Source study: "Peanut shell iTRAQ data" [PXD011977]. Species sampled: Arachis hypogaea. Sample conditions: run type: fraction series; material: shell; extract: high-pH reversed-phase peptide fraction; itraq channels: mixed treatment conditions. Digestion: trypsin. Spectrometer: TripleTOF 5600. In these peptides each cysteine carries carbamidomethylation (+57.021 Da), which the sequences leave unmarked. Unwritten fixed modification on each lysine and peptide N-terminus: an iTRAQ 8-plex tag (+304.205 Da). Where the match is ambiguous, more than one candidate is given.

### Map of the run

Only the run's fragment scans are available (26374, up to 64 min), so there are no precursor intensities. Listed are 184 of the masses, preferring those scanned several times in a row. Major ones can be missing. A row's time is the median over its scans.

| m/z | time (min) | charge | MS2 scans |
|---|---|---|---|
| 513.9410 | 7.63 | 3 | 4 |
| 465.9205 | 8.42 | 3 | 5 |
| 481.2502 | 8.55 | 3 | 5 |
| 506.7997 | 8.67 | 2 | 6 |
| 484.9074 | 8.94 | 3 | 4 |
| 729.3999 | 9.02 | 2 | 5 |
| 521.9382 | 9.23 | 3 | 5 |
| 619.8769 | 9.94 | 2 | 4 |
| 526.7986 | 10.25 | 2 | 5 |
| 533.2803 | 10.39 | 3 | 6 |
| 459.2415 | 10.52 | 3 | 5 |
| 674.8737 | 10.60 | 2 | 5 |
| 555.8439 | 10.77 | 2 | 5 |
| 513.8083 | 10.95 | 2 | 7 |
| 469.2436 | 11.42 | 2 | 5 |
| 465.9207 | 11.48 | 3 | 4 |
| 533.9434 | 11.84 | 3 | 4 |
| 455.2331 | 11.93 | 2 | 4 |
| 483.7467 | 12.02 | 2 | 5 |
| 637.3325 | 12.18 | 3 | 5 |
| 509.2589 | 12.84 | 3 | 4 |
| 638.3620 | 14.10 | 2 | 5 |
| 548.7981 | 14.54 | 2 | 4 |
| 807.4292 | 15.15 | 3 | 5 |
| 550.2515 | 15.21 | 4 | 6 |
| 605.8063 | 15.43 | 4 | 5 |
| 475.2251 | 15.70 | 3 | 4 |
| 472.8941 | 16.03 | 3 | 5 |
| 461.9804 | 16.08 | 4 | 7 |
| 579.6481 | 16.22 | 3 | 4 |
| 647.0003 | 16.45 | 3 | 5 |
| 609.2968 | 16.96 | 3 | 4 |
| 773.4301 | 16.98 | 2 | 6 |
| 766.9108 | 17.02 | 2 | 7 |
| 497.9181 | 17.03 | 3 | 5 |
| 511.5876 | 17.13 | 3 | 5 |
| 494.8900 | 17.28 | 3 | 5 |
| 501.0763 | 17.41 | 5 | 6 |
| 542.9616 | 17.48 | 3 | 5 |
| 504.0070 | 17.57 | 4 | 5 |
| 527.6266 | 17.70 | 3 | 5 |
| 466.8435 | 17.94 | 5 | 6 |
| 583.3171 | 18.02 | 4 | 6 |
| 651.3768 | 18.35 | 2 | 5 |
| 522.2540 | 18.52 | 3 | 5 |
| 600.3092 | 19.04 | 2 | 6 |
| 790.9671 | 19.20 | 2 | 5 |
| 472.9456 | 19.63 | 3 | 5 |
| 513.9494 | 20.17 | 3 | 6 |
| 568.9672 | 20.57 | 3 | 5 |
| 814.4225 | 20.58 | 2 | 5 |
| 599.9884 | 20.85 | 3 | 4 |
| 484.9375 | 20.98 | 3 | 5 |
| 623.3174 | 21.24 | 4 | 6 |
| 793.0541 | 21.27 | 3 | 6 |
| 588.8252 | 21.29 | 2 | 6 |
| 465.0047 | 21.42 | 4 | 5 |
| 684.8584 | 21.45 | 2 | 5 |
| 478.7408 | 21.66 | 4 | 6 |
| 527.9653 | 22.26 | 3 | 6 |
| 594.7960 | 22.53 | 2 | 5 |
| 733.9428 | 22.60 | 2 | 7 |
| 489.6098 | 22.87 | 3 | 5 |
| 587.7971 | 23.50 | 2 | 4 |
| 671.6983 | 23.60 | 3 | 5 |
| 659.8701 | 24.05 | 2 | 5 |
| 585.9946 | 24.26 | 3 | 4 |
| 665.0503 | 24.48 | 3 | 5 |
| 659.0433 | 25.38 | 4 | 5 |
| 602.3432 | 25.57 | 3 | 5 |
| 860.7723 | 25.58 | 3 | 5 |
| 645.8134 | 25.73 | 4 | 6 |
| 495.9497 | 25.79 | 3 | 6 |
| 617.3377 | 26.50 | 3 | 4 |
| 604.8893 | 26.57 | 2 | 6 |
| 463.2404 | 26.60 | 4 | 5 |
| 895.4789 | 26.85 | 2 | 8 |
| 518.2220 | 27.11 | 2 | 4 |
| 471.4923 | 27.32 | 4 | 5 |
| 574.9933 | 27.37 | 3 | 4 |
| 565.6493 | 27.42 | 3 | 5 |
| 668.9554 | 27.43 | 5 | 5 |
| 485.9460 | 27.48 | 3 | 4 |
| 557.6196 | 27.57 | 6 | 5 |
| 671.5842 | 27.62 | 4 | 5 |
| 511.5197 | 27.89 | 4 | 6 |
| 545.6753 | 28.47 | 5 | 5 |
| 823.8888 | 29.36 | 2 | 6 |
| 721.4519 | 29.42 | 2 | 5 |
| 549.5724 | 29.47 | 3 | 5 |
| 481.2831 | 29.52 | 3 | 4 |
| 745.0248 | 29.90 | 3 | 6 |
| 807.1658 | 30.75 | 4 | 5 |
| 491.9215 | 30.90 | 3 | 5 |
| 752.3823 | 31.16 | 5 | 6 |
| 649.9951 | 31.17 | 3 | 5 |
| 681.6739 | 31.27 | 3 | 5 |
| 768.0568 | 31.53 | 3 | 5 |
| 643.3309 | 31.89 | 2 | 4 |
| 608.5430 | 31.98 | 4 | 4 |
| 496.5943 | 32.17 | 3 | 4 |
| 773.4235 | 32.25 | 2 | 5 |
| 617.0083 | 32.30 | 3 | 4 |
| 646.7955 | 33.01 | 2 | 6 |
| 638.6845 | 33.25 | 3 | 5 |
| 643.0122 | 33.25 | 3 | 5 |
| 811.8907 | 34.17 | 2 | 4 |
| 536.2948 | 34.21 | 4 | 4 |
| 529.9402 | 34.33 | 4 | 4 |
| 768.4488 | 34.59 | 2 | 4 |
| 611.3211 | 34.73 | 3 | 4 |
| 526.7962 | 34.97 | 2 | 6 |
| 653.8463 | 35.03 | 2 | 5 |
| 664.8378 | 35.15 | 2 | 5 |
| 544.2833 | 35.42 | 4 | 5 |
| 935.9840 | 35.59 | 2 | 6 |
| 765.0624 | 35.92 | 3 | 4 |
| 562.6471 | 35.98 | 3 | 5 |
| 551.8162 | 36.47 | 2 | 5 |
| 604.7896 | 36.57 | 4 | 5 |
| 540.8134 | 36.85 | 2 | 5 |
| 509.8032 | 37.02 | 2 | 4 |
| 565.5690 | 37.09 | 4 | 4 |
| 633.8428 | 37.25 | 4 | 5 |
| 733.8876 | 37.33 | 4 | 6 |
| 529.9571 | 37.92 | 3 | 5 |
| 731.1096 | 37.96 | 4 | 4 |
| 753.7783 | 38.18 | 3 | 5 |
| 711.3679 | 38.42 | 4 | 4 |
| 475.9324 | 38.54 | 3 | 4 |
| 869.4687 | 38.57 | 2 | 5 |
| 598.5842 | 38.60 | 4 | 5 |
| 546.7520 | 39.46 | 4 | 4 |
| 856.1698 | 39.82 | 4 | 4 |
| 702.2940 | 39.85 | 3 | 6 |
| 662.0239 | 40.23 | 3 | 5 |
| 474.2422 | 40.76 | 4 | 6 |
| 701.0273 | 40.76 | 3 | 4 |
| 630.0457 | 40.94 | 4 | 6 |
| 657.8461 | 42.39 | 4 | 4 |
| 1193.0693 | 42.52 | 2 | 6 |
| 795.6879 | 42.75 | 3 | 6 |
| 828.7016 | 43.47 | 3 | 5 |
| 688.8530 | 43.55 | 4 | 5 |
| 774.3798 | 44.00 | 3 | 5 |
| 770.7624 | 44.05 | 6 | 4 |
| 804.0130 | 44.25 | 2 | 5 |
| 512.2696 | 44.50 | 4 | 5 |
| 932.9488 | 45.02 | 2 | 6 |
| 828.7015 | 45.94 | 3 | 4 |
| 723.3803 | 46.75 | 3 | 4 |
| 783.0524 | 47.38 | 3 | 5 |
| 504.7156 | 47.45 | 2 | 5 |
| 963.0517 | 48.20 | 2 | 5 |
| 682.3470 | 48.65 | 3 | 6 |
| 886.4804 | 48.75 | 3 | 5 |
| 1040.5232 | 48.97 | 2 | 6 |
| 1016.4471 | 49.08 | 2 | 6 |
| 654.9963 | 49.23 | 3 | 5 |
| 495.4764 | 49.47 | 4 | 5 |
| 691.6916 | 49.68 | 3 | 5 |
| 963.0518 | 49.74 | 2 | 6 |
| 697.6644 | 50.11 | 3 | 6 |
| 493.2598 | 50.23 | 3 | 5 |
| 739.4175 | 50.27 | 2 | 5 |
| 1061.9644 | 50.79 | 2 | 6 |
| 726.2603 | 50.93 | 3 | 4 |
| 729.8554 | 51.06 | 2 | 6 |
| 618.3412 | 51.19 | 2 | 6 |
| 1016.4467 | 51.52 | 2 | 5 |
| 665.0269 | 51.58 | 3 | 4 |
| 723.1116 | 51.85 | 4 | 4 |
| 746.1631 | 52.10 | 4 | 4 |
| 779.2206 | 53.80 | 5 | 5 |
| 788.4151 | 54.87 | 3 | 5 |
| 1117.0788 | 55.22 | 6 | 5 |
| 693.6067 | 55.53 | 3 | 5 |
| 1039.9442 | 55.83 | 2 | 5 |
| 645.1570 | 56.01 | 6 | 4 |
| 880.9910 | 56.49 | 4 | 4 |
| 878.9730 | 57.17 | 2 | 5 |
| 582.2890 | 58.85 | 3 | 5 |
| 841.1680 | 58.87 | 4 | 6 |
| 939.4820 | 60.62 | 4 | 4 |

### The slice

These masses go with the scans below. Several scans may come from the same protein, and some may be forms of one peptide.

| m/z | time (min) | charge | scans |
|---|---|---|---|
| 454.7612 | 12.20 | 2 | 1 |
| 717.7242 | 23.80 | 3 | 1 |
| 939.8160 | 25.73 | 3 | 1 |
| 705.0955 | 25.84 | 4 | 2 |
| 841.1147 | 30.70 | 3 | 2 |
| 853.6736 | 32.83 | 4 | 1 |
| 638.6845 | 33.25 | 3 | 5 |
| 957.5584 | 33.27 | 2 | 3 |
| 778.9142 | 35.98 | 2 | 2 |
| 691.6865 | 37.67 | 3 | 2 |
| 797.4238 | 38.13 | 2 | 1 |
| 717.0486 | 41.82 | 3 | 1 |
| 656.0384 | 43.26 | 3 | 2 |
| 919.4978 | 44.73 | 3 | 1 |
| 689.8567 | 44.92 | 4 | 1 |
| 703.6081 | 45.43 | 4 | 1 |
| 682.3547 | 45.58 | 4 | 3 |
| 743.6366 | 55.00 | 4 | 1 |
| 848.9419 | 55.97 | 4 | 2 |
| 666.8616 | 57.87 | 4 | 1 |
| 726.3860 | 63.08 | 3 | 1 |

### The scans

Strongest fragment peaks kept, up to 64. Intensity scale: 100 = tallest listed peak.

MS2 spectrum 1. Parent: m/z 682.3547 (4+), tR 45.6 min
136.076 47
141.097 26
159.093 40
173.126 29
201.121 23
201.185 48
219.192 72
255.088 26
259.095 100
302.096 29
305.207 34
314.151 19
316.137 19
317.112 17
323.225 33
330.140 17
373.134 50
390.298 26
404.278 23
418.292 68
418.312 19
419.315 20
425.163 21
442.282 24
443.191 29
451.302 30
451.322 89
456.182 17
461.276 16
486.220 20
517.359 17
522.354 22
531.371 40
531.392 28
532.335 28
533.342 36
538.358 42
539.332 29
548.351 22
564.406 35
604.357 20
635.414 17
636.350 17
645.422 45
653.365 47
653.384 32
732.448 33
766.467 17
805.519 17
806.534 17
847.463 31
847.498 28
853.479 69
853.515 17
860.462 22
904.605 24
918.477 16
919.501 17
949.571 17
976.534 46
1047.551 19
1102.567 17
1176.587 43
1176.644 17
Explained peaks:
451.322 y1 +K
538.358 y2 +S
653.384 y3 +D
766.467 y4 +I
853.479 y5 +S
418.292 b1 +L
531.371 b2 +L
732.448 b4 +SN
847.498 b5 +D
976.534 b6 +E
1047.551 b7 +A
1176.587 b8 +E
636.350 y3-NH3
390.298 a1
302.096 internal DDA
317.112 internal SND
373.134 internal DDAA
What it could be:
1. LLSNDEAEVDDAALISIDSK 98%

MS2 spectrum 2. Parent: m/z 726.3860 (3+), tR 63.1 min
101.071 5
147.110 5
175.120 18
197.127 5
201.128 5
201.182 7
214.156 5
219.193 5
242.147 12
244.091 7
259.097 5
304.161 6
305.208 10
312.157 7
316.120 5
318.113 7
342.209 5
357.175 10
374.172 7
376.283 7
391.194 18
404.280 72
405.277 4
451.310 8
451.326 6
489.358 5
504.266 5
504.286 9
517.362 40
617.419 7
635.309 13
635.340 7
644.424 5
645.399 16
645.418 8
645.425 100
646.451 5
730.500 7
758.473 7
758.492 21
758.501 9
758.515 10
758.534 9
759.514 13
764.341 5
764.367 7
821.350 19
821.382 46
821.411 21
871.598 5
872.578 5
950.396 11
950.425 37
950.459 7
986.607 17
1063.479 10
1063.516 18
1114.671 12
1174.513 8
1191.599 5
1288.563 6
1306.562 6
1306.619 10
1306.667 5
Explained peaks:
175.120 y1 +R
304.161 y2 +E
391.194 y3 +S
504.286 y4 +I
635.309 y5 +M
764.367 y6 +E
821.382 y7 +G
950.425 y8 +E
1063.516 y9 +L
1306.619 y11 +DQ
404.280 b1 +V
517.362 b2 +L
645.425 b3 +Q
758.501 b4 +I
871.598 b5 +L
986.607 b6 +D
1114.671 b7 +Q
374.172 y3-NH3
1288.563 y11-H2O
376.283 a1
617.419 a3
244.091 internal DQ
318.113 internal GEM
357.175 internal LDQ
101.071 Q immonium
What it could be:
1. VLQILDQLEGEMISER 99%

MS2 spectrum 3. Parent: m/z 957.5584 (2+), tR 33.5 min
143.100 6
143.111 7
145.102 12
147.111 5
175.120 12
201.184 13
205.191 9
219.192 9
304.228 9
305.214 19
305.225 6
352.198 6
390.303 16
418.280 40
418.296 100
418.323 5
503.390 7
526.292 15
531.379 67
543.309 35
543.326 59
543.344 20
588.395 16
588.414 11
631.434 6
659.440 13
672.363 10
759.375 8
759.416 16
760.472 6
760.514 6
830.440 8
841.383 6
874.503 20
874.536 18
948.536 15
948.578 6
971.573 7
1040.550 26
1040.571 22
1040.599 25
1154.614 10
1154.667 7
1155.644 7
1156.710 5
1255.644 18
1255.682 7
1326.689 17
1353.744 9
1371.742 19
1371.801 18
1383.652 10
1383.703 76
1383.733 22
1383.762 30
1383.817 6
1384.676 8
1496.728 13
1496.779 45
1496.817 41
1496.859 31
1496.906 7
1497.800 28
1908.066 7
Explained peaks:
175.120 y1 +R
543.326 y5
672.363 y6 +E
830.440 y8 +AS
1040.571 y10 +PL
1154.614 y11 +N
1255.682 y12 +T
1326.689 y13 +A
1383.733 y14 +G
1496.817 y15 +I
418.296 b1 +L
531.379 b2 +I
588.395 b3 +G
659.440 b4 +A
760.472 b5 +T
874.536 b6 +N
971.573 b7 +P
1371.801 b11
526.292 y5-NH3
1353.744 b11-H2O
390.303 a1
503.390 a2
948.536 p-H2O 2+
305.214 tag ion
What it could be:
1. LIGATNPLASEPGTIR 99%

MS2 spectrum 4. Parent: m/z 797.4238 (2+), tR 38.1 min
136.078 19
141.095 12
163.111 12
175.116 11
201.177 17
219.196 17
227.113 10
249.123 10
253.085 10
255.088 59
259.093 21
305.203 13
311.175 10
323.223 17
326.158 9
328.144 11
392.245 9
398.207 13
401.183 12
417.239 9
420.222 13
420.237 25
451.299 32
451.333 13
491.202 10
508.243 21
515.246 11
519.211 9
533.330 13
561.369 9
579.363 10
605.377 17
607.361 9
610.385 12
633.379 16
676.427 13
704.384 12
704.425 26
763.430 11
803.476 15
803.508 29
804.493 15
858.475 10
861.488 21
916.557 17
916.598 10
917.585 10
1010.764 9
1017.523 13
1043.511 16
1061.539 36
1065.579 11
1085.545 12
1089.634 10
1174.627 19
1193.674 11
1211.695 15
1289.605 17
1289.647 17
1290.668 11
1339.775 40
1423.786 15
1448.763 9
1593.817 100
Explained peaks:
175.116 y1 +R
508.243 y4 +EFG
1061.539 y9
1174.627 y10 +L
420.237 b1 +D
533.330 b2 +L
858.475 b5 +PVE
1043.511 y9-H2O
392.245 a1
What it could be:
1. DLPVELDEFGR 90%

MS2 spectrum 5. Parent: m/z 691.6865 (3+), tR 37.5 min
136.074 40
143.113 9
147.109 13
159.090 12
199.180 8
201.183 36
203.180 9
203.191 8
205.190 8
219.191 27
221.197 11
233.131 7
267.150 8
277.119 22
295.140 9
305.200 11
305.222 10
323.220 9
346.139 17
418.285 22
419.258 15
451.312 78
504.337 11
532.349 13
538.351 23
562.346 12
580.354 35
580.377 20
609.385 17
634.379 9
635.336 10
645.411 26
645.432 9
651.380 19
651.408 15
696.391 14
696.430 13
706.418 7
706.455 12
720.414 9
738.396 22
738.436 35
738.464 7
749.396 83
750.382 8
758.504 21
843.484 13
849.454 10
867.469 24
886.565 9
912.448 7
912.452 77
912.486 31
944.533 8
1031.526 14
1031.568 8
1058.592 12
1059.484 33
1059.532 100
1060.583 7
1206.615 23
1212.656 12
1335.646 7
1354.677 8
Explained peaks:
451.312 y1 +K
580.354 y2 +E
651.408 y3 +A
738.436 y4 +S
867.469 y5 +E
634.379 b3 +LTD
749.396 b4 +D
912.452 b5 +Y
1059.532 b6 +F
1206.615 b7 +F
1335.646 b8 +E
562.346 y2-H2O
720.414 y4-H2O
849.454 y5-H2O
277.119 internal FE
136.074 Y immonium
What it could be:
1. LTDDYFFESAEK 99%

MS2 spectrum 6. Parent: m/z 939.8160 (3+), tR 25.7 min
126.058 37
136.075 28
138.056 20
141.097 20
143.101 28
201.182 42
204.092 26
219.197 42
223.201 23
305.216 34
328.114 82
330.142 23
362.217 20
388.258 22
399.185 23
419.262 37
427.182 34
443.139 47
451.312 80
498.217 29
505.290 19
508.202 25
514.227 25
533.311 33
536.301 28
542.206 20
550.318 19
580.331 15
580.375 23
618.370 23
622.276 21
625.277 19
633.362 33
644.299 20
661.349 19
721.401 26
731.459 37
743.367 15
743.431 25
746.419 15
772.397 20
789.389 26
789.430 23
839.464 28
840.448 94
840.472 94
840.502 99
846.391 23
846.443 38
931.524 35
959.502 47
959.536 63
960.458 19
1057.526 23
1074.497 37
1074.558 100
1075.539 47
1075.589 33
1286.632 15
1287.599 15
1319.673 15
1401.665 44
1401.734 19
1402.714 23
Explained peaks:
451.312 y1 +K
580.375 y2 +E
743.431 y3 +Y
840.472 y4 +P
419.262 b1 +N
533.311 b2 +N
661.349 b3 +Q
789.430 b4 +Q
846.443 b5 +G
959.536 b6 +I
1074.558 b7 +D
1286.632 b9 +PD
1401.665 b10 +D
772.397 b4-NH3
1057.526 b7-NH3
633.362 a3
328.114 internal DPD
427.182 internal PDDV
136.075 Y immonium
305.216 tag ion
What it could be:
1. NNQQGIDPDDVYSQVPYEK 99%

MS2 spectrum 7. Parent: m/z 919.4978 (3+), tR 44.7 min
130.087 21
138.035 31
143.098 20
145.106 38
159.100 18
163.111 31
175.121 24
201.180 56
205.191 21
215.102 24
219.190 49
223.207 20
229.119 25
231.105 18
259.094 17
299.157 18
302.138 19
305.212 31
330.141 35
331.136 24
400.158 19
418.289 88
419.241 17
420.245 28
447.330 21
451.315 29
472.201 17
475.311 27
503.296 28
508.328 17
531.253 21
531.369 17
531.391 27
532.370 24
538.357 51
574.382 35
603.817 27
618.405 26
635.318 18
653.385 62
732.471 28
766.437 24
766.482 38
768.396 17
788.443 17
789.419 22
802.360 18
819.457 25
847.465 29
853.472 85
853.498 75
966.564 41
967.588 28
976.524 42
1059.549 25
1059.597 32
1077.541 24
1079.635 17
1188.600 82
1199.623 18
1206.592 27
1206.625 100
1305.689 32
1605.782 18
Explained peaks:
451.315 y1 +K
538.357 y2 +S
653.385 y3 +D
853.498 y5 +SI
966.564 y6 +I
418.289 b1 +L
531.391 b2 +L
618.405 b3 +S
976.524 b6 +NDE
1206.625 b8 +TE
1305.689 b9 +V
1059.549 b7-H2O
1188.600 b8-H2O
305.212 tag ion
What it could be:
1. LLSNDETEVDDAALISIDSK 99%

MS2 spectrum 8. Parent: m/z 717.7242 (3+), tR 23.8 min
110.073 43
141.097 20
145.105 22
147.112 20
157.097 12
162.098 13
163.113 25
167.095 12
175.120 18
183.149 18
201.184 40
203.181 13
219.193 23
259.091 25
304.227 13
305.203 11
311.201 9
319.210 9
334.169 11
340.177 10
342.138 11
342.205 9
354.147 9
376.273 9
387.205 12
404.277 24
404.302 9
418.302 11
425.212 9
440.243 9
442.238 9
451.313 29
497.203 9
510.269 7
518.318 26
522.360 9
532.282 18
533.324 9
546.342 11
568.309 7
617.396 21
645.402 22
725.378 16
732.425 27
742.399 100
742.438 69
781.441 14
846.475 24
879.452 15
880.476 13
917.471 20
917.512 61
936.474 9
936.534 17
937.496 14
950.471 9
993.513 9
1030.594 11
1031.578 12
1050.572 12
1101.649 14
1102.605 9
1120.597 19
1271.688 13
Explained peaks: no assignments
What it could be: unidentified

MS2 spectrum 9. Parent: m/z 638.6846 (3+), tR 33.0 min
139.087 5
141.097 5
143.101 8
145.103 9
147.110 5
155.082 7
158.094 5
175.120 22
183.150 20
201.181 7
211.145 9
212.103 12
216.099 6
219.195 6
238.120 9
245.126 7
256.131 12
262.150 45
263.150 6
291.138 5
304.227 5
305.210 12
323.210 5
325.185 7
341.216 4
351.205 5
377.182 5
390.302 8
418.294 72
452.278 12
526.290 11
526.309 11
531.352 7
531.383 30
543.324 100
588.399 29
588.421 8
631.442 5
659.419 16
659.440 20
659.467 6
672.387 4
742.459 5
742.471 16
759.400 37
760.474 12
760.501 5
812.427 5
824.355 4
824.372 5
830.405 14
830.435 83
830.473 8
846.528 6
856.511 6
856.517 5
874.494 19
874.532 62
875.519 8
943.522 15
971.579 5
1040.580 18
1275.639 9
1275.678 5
The same neutral mass as scan 3, at another charge. Recurring here: scan 3's b4, b5, b6, b7, y1, y5, y8 and y10.
Explained peaks:
175.120 y1 +R
543.324 y5
759.400 y7 +SE
830.435 y8 +A
943.522 y9 +L
1040.580 y10 +P
418.294 b1 +L
531.383 b2 +I
588.399 b3 +G
659.440 b4 +A
760.474 b5 +T
874.532 b6 +N
971.579 b7 +P
158.094 y1-NH3
526.290 y5-NH3
812.427 y8-H2O
742.471 b5-H2O
856.517 b6-H2O
390.302 a1
631.442 a4
155.082 internal PG
183.150 internal PL-CO
211.145 internal PL
212.103 internal NP
216.099 internal TN
238.120 internal PGT-H2O
256.131 internal PGT
325.185 internal NPL
305.210 tag ion
What it could be:
1. LIGATNPLASEPGTIR 99%

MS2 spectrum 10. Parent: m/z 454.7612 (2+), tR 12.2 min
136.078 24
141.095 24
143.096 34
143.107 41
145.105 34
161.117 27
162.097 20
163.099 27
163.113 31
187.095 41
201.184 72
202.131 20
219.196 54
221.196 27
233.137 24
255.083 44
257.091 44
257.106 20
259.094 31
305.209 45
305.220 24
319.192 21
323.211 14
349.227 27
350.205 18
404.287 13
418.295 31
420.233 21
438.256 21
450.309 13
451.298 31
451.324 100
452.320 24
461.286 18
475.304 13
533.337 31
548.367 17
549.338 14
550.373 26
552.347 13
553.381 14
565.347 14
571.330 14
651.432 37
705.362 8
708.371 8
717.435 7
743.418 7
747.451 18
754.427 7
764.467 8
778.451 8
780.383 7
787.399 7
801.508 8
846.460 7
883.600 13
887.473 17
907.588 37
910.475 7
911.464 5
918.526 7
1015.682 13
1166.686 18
Explained peaks: no assignments
What it could be: no peptide assigned

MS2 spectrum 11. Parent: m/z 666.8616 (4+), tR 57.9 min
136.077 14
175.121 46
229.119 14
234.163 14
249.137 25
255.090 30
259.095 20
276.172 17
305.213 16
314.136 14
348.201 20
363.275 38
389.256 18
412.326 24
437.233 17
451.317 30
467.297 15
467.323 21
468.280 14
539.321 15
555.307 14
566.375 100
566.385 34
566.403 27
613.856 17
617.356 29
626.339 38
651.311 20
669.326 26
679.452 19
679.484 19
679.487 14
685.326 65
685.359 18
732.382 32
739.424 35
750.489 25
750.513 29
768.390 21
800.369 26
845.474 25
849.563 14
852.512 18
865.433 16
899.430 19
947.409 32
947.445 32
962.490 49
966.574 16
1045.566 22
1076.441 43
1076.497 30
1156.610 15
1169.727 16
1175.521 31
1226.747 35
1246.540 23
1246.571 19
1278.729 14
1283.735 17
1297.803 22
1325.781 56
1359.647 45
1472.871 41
Explained peaks:
175.121 y1 +R
276.172 y2 +T
1156.610 y11
468.280 b1 +Y
555.307 b2 +S
626.339 b3 +A
739.424 b4 +I
852.512 b5 +L
966.574 b6 +N
1045.566 y20-NH3 2+
136.077 Y immonium
305.213 tag ion
What it could be:
1. YSAILNIPSELSAVMAANHVTR selected as M+3 60%

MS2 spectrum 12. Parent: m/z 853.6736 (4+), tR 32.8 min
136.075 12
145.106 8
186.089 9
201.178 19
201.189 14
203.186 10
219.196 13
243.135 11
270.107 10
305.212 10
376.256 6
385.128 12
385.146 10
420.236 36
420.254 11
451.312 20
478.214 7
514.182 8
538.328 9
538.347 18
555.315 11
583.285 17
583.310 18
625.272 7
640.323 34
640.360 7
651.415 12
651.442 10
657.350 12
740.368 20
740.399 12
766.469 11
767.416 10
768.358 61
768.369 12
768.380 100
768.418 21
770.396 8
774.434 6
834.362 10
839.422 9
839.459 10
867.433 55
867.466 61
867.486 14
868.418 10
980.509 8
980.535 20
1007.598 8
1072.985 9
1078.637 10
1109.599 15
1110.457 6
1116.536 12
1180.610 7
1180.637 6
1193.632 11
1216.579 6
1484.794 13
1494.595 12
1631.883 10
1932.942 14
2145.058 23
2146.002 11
Explained peaks:
451.312 y1 +K
538.347 y2 +S
651.442 y3 +L
766.469 y4 +D
1007.598 y6 +QL
1078.637 y7 +A
1484.794 y11
1631.883 y12 +F
1932.942 y15 +GDE
2145.058 y17 +PD
1116.536 y18 2+ +S
768.369 y19 3+ +A
1216.579 y20 2+ +E
420.236 b1 +D
583.310 b2 +Y
640.323 b3 +G
768.380 b4 +Q
867.466 b5 +V
980.535 b6 +I
1109.599 b7 +E
1180.610 b8 +A
657.350 y9-NH3 2+
555.315 a2
839.459 a5
243.135 internal IE
270.107 internal PDG
136.075 Y immonium
305.212 tag ion
What it could be:
1. DYGQVIEASPDGDEFGPHDAQLDLSK 99%

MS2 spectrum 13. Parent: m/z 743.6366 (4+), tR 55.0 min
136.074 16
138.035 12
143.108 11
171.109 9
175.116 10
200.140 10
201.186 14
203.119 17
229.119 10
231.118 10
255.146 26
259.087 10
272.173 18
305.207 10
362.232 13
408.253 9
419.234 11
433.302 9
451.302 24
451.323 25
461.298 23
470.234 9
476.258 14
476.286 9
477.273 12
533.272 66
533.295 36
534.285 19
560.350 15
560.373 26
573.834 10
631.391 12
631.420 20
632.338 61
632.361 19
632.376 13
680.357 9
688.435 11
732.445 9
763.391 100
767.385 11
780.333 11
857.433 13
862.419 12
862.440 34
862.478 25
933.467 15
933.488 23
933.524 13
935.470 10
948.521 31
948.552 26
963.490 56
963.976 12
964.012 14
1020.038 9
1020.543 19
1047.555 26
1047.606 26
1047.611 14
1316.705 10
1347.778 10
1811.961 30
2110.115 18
Explained peaks: no assignments
What it could be: none found

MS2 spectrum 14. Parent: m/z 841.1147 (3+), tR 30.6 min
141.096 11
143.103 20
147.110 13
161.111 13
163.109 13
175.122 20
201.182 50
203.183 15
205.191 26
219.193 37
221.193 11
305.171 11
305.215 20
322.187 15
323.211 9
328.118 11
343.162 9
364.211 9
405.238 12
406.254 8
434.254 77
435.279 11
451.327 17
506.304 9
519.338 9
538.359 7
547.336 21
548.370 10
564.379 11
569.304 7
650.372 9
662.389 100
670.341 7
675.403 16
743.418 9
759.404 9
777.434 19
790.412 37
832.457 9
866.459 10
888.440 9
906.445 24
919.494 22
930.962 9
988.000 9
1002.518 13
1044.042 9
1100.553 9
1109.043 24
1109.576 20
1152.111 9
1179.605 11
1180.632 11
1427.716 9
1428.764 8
Explained peaks:
175.122 y1 +R
322.187 y2 +F
435.279 y3 +L
506.304 y4 +A
662.389 y6 +GV
777.434 y7 +D
866.459 y12 2+
988.000 y14 2+ +QD
434.254 b1 +E
547.336 b2 +I
675.403 b3 +Q
790.412 b4 +D
1044.042 b13 2+
759.404 y7-H2O
888.440 y8-H2O
1002.518 b6-H2O
406.254 a1
519.338 a2
343.162 internal DGVA
What it could be:
1. EIQDETYKEDGVALFR 99%

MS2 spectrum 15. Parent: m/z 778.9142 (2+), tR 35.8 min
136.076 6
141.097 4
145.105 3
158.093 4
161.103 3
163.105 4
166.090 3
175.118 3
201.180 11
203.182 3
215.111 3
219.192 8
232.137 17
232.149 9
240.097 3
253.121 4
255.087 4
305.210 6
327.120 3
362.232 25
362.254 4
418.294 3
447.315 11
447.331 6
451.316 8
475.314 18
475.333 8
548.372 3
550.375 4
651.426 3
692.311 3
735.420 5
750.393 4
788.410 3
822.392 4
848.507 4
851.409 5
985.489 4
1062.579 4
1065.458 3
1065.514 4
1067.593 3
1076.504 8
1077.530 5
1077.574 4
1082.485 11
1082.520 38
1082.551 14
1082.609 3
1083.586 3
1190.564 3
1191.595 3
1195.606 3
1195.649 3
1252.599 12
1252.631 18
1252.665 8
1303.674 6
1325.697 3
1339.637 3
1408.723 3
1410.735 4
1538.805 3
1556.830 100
Explained peaks:
175.118 y1 +R
232.137 y2 +G
822.392 y7
1082.520 y9 +PY
1195.606 y10 +I
362.232 b1 +G
475.314 b2 +I
735.420 b4 +PY
848.507 b5 +L
1325.697 b9
158.093 y1-NH3
215.111 y2-NH3
447.315 a2
1556.830 p
136.076 Y immonium
305.210 tag ion
What it could be:
1. GIPYLNTFDGR 99%

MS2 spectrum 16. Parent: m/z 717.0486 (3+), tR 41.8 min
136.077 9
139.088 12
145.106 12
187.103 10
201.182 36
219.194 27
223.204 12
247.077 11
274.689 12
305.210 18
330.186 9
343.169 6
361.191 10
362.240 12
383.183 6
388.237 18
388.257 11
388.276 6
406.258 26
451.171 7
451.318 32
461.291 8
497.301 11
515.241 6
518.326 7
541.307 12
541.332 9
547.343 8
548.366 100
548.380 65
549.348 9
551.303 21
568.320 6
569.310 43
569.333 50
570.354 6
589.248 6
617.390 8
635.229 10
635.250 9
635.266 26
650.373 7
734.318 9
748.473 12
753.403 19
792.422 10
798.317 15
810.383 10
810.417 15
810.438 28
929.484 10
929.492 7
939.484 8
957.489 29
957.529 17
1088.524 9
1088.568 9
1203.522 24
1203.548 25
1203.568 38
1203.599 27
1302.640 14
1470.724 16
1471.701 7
Explained peaks:
451.318 y1 +K
548.366 y2 +P
274.689 y2 2+
748.473 y4 +SI
406.258 b1 +T
569.333 b2 +Y
753.403 b4 +PS
810.438 b5 +G
957.489 b6 +F
1088.524 b7 +M
1203.568 b8 +D
1302.640 b9 +V
551.303 b2-H2O
792.422 b5-H2O
939.484 b6-H2O
1470.724 b11-H2O
541.332 a2
635.250 internal PSGFMD
136.077 Y immonium
305.210 tag ion
What it could be:
1. TYPSGFMDVVSIPK 99%

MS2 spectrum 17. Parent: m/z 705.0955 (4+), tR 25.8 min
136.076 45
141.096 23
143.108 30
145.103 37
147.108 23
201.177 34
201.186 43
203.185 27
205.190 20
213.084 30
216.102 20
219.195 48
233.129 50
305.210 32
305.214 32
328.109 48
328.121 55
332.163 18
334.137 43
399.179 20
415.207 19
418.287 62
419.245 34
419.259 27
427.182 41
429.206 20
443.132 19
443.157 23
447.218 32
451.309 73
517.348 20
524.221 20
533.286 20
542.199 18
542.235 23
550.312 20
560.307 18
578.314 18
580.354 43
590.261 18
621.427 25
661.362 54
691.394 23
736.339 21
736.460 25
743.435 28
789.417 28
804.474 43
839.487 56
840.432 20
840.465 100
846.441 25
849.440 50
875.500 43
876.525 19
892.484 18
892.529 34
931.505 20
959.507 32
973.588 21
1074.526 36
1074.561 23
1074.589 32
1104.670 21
The same neutral mass as scan 6, at another charge and at about the same time. Recurring here: scan 6's b1, b3, b4, b5, b7, y3 and y4.
Explained peaks:
580.354 y2 +EK
743.435 y3 +Y
840.465 y4 +P
419.259 b1 +N
661.362 b3 +NQ
789.417 b4 +Q
846.441 b5 +G
959.507 b6 +I
1074.561 b7 +D
136.076 Y immonium
305.214 tag ion
What it could be:
1. NNQQGIDPDDVYSQVPYEK 99%

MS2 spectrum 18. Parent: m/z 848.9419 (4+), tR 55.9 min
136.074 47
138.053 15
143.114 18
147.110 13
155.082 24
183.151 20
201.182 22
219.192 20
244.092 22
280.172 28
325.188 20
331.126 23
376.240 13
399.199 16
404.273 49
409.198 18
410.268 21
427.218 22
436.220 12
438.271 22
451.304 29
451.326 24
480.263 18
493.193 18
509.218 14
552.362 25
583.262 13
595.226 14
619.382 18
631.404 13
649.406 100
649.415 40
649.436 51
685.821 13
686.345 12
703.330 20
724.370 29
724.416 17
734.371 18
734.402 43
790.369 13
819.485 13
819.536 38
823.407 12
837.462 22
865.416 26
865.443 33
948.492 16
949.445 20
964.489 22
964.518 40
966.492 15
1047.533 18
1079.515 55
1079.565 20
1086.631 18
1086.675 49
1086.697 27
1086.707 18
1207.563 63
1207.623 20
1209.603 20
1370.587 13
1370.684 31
Explained peaks:
451.326 y1 +K
552.362 y2 +T
649.415 y3 +P
819.536 y5 +GL
410.268 y5 2+
1086.675 y8 +PGL
404.273 b1 +V
619.382 b3 +SQ
734.402 b4 +D
865.443 b5 +M
964.518 b6 +V
1079.515 b7 +D
1370.684 b9 +QY
631.404 y3-H2O
837.462 y13-H2O 2+
325.188 internal PGLG
331.126 internal SQD
427.218 internal PLSE
438.271 internal PGLGL
493.193 internal SEFE
703.330 internal PLSEFE
136.074 Y immonium
What it could be:
1. VSQDMVDQYFSPLSEFEPGLGLPTK 99%

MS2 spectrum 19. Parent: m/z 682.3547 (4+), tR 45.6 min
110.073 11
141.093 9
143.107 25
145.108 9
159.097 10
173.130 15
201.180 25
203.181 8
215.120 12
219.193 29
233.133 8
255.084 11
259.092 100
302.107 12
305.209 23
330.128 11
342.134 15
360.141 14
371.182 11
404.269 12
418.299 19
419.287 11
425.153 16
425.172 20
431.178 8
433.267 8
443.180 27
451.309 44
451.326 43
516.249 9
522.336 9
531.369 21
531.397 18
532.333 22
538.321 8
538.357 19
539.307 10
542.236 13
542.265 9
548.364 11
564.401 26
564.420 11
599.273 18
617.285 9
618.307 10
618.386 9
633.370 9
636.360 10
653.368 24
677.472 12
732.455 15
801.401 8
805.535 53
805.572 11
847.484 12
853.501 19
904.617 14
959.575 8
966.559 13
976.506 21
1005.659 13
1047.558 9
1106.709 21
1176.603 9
Same precursor as scan 1 and at about the same time. Recurring here: scan 1's b1, b4, b5, b7, b8, y1 and y2.
Explained peaks:
451.326 y1 +K
538.357 y2 +S
653.368 y3 +D
853.501 y5 +SI
966.559 y6 +I
418.299 b1 +L
732.455 b4 +LSN
847.484 b5 +D
976.506 b6 +E
1047.558 b7 +A
1176.603 b8 +E
636.360 y3-NH3
What it could be:
1. LLSNDEAEVDDAALISIDSK 99%

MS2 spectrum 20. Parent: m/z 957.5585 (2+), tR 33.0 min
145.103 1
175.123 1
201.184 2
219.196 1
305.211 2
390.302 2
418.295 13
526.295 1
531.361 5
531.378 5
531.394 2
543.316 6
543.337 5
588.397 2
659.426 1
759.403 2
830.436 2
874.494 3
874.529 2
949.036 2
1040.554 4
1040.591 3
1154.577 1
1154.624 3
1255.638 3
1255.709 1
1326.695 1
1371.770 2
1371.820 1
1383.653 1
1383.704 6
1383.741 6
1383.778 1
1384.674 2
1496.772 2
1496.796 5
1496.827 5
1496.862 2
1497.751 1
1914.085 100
The same precursor as scan 3. The peaks in common include that scan's b6, y5, y8, y10, y11, y13, y14 and y15.
Explained peaks:
543.316 y5
759.403 y7 +SE
830.436 y8 +A
1040.591 y10 +PL
1154.624 y11 +N
1326.695 y13 +AT
1383.741 y14 +G
1496.796 y15 +I
418.295 b1 +L
531.378 b2 +I
588.397 b3 +G
659.426 b4 +A
874.529 b6 +TN
1371.770 b11
526.295 y5-NH3
390.302 a1
949.036 p-NH3 2+
1914.085 p
305.211 tag ion
What it could be:
1. LIGATNPLASEPGTIR 99%

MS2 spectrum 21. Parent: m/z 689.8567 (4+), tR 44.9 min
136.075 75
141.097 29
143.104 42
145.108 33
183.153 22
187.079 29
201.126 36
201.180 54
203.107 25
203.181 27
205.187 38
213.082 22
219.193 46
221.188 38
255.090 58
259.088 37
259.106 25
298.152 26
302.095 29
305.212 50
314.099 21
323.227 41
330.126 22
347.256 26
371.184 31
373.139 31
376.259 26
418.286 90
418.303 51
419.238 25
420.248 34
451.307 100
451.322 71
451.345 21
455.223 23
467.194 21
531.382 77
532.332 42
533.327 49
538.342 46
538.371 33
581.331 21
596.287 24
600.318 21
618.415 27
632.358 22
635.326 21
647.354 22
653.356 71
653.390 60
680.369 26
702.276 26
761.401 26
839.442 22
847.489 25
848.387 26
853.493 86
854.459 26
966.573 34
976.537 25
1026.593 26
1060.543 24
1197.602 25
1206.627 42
Same neutral mass as scan 7, at another charge and at about the same time. Shared peaks include scan 7's b2, b3, b6, b8, y1, y3, y5 and y6.
Explained peaks:
451.322 y1 +K
538.342 y2 +S
653.390 y3 +D
853.493 y5 +SI
966.573 y6 +I
418.303 b1 +L
531.382 b2 +L
618.415 b3 +S
847.489 b5 +ND
976.537 b6 +E
1206.627 b8 +TE
1060.543 b7-NH3
373.139 internal DDAA
305.212 tag ion
What it could be:
1. LLSNDETEVDDAALISIDSK 99%

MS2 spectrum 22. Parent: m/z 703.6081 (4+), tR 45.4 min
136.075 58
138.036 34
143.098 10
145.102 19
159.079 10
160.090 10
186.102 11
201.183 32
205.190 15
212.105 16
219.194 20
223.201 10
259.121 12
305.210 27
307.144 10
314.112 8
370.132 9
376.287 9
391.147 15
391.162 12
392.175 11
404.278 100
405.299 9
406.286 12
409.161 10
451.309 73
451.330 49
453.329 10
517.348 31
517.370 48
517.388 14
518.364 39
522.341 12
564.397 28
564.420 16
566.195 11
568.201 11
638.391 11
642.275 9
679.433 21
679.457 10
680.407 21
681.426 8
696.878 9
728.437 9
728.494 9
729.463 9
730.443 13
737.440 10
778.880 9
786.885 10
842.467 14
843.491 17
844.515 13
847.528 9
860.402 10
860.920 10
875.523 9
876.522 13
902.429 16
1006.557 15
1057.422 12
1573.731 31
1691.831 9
Explained peaks:
730.443 y4
696.878 y10 2+
638.391 b3 +YIG
737.440 b4 +V
136.075 Y immonium
305.210 tag ion
What it could be:
1. YIGVSN[+0.9840]ETSYGVMEFVHAAK 20%
2. YIGVSNETSYGVMEFVHAAK selected as M+1 15%
3. GQSHAEVM[+15.9949]DISSTADDAVLLK 5%

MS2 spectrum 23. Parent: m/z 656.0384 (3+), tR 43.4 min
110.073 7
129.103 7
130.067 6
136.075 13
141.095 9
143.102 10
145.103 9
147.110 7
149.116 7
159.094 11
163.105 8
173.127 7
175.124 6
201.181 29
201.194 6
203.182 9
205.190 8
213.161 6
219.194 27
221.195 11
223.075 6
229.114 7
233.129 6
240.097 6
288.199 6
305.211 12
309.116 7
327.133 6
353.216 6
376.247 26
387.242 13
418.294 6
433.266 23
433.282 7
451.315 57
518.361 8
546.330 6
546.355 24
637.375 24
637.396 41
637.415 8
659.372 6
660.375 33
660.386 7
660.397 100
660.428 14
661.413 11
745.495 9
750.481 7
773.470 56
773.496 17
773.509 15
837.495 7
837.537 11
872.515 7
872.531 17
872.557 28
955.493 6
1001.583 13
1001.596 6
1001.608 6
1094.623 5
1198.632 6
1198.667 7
Explained peaks:
451.315 y1 +K
637.396 y2 +W
750.481 y3 +L
1094.623 y6 +EQS
376.247 b1 +A
433.266 b2 +G
546.355 b3 +L
660.397 b4 +N
773.470 b5 +I
872.557 b6 +V
1001.596 b7 +E
1198.667 b9-H2O
518.361 a3
213.161 internal IV
159.094 W immonium
305.211 tag ion
What it could be:
1. AGLNIVEQSLWK 99%

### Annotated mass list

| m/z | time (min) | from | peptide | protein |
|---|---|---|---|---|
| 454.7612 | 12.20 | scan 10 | unassigned | - |
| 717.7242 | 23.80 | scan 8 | unassigned | - |
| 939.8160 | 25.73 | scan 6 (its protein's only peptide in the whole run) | NNQQGIDPDDVYSQVPYEK | Leucine aminopeptidase (A0A444XUU8) (rests on one peptide) |
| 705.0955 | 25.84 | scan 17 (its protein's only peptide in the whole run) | NNQQGIDPDDVYSQVPYEK | Leucine aminopeptidase (A0A444XUU8) (rests on one peptide) |
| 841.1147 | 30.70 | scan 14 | EIQDETYKEDGVALFR | HP domain-containing protein (A0A445DHP5) |
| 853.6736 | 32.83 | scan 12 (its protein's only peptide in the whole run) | DYGQVIEASPDGDEFGPHDAQLDLSK | Ureidoglycolate hydrolase (A0A444XTU3) (rests on one peptide) |
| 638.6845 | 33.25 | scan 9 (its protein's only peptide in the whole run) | LIGATNPLASEPGTIR | Nucleoside diphosphate kinase (Q45W80) (rests on one peptide) |
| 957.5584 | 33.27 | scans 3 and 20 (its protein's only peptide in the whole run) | LIGATNPLASEPGTIR | Nucleoside diphosphate kinase (Q45W80) (rests on one peptide) |
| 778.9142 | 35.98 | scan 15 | GIPYLNTFDGR | 40S ribosomal protein S4 (A0A444XRT3) |
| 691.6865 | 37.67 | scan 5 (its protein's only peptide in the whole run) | LTDDYFFESAEK | Phytanoyl-CoA dioxygenase (A0A444ZJ21) (rests on one peptide) |
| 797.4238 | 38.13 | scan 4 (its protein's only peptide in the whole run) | DLPVELDEFGR | GCF C-terminal domain-containing protein (A0A445CXS5) (rests on one peptide) |
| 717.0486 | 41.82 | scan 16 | TYPSGFMDVVSIPK | 40S ribosomal protein S4 (A0A444XRT3) |
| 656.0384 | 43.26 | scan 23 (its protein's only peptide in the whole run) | AGLNIVEQSLWK | phosphoenolpyruvate carboxylase (A0A445BCL2) (rests on one peptide) |
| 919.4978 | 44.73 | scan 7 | LLSNDETEVDDAALISIDSK | CREG-like beta-barrel domain-containing protein (A0A445BQS4) |
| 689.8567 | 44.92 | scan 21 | LLSNDETEVDDAALISIDSK | CREG-like beta-barrel domain-containing protein (A0A445BQS4) |
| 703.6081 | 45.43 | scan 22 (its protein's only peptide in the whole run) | YIGVSN[+0.9840]ETSYGVMEFVHAAK (only a guess) | NADP-dependent oxidoreductase domain-containing protein (A0A445AGM3), if the peptide is right (rests on one peptide) |
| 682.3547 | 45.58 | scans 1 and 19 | LLSNDEAEVDDAALISIDSK | a variant or close relative of CREG-like beta-barrel domain-containing protein (A0A445BQS4) |
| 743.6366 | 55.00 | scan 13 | unassigned | - |
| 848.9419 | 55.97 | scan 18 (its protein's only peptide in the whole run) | VSQDMVDQYFSPLSEFEPGLGLPTK | 3-hydroxyisobutyryl-CoA hydrolase (A0A445ADG7) (rests on one peptide) |
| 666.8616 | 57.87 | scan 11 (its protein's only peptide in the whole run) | YSAILNIPSELSAVMAANHVTR selected as M+3 (uncertain) | Leucine aminopeptidase (A0A444XUU8), if the peptide is right (rests on one peptide) |
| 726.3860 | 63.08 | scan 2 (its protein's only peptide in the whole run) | VLQILDQLEGEMISER | SH3 domain-containing protein (A0A445A8K2) (rests on one peptide) |

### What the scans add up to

- Scans 1, 7, 19 and 21: 2 peptides of CREG-like beta-barrel domain-containing protein (Ahy_A09g046739, A0A445BQS4) or of its close relatives.
- Scans 15 and 16: 2 peptides of 40S ribosomal protein S4 (Ahy_B09g098635, A0A444XRT3). These scans cover residues 81-94 and 135-145 of its 264 residues.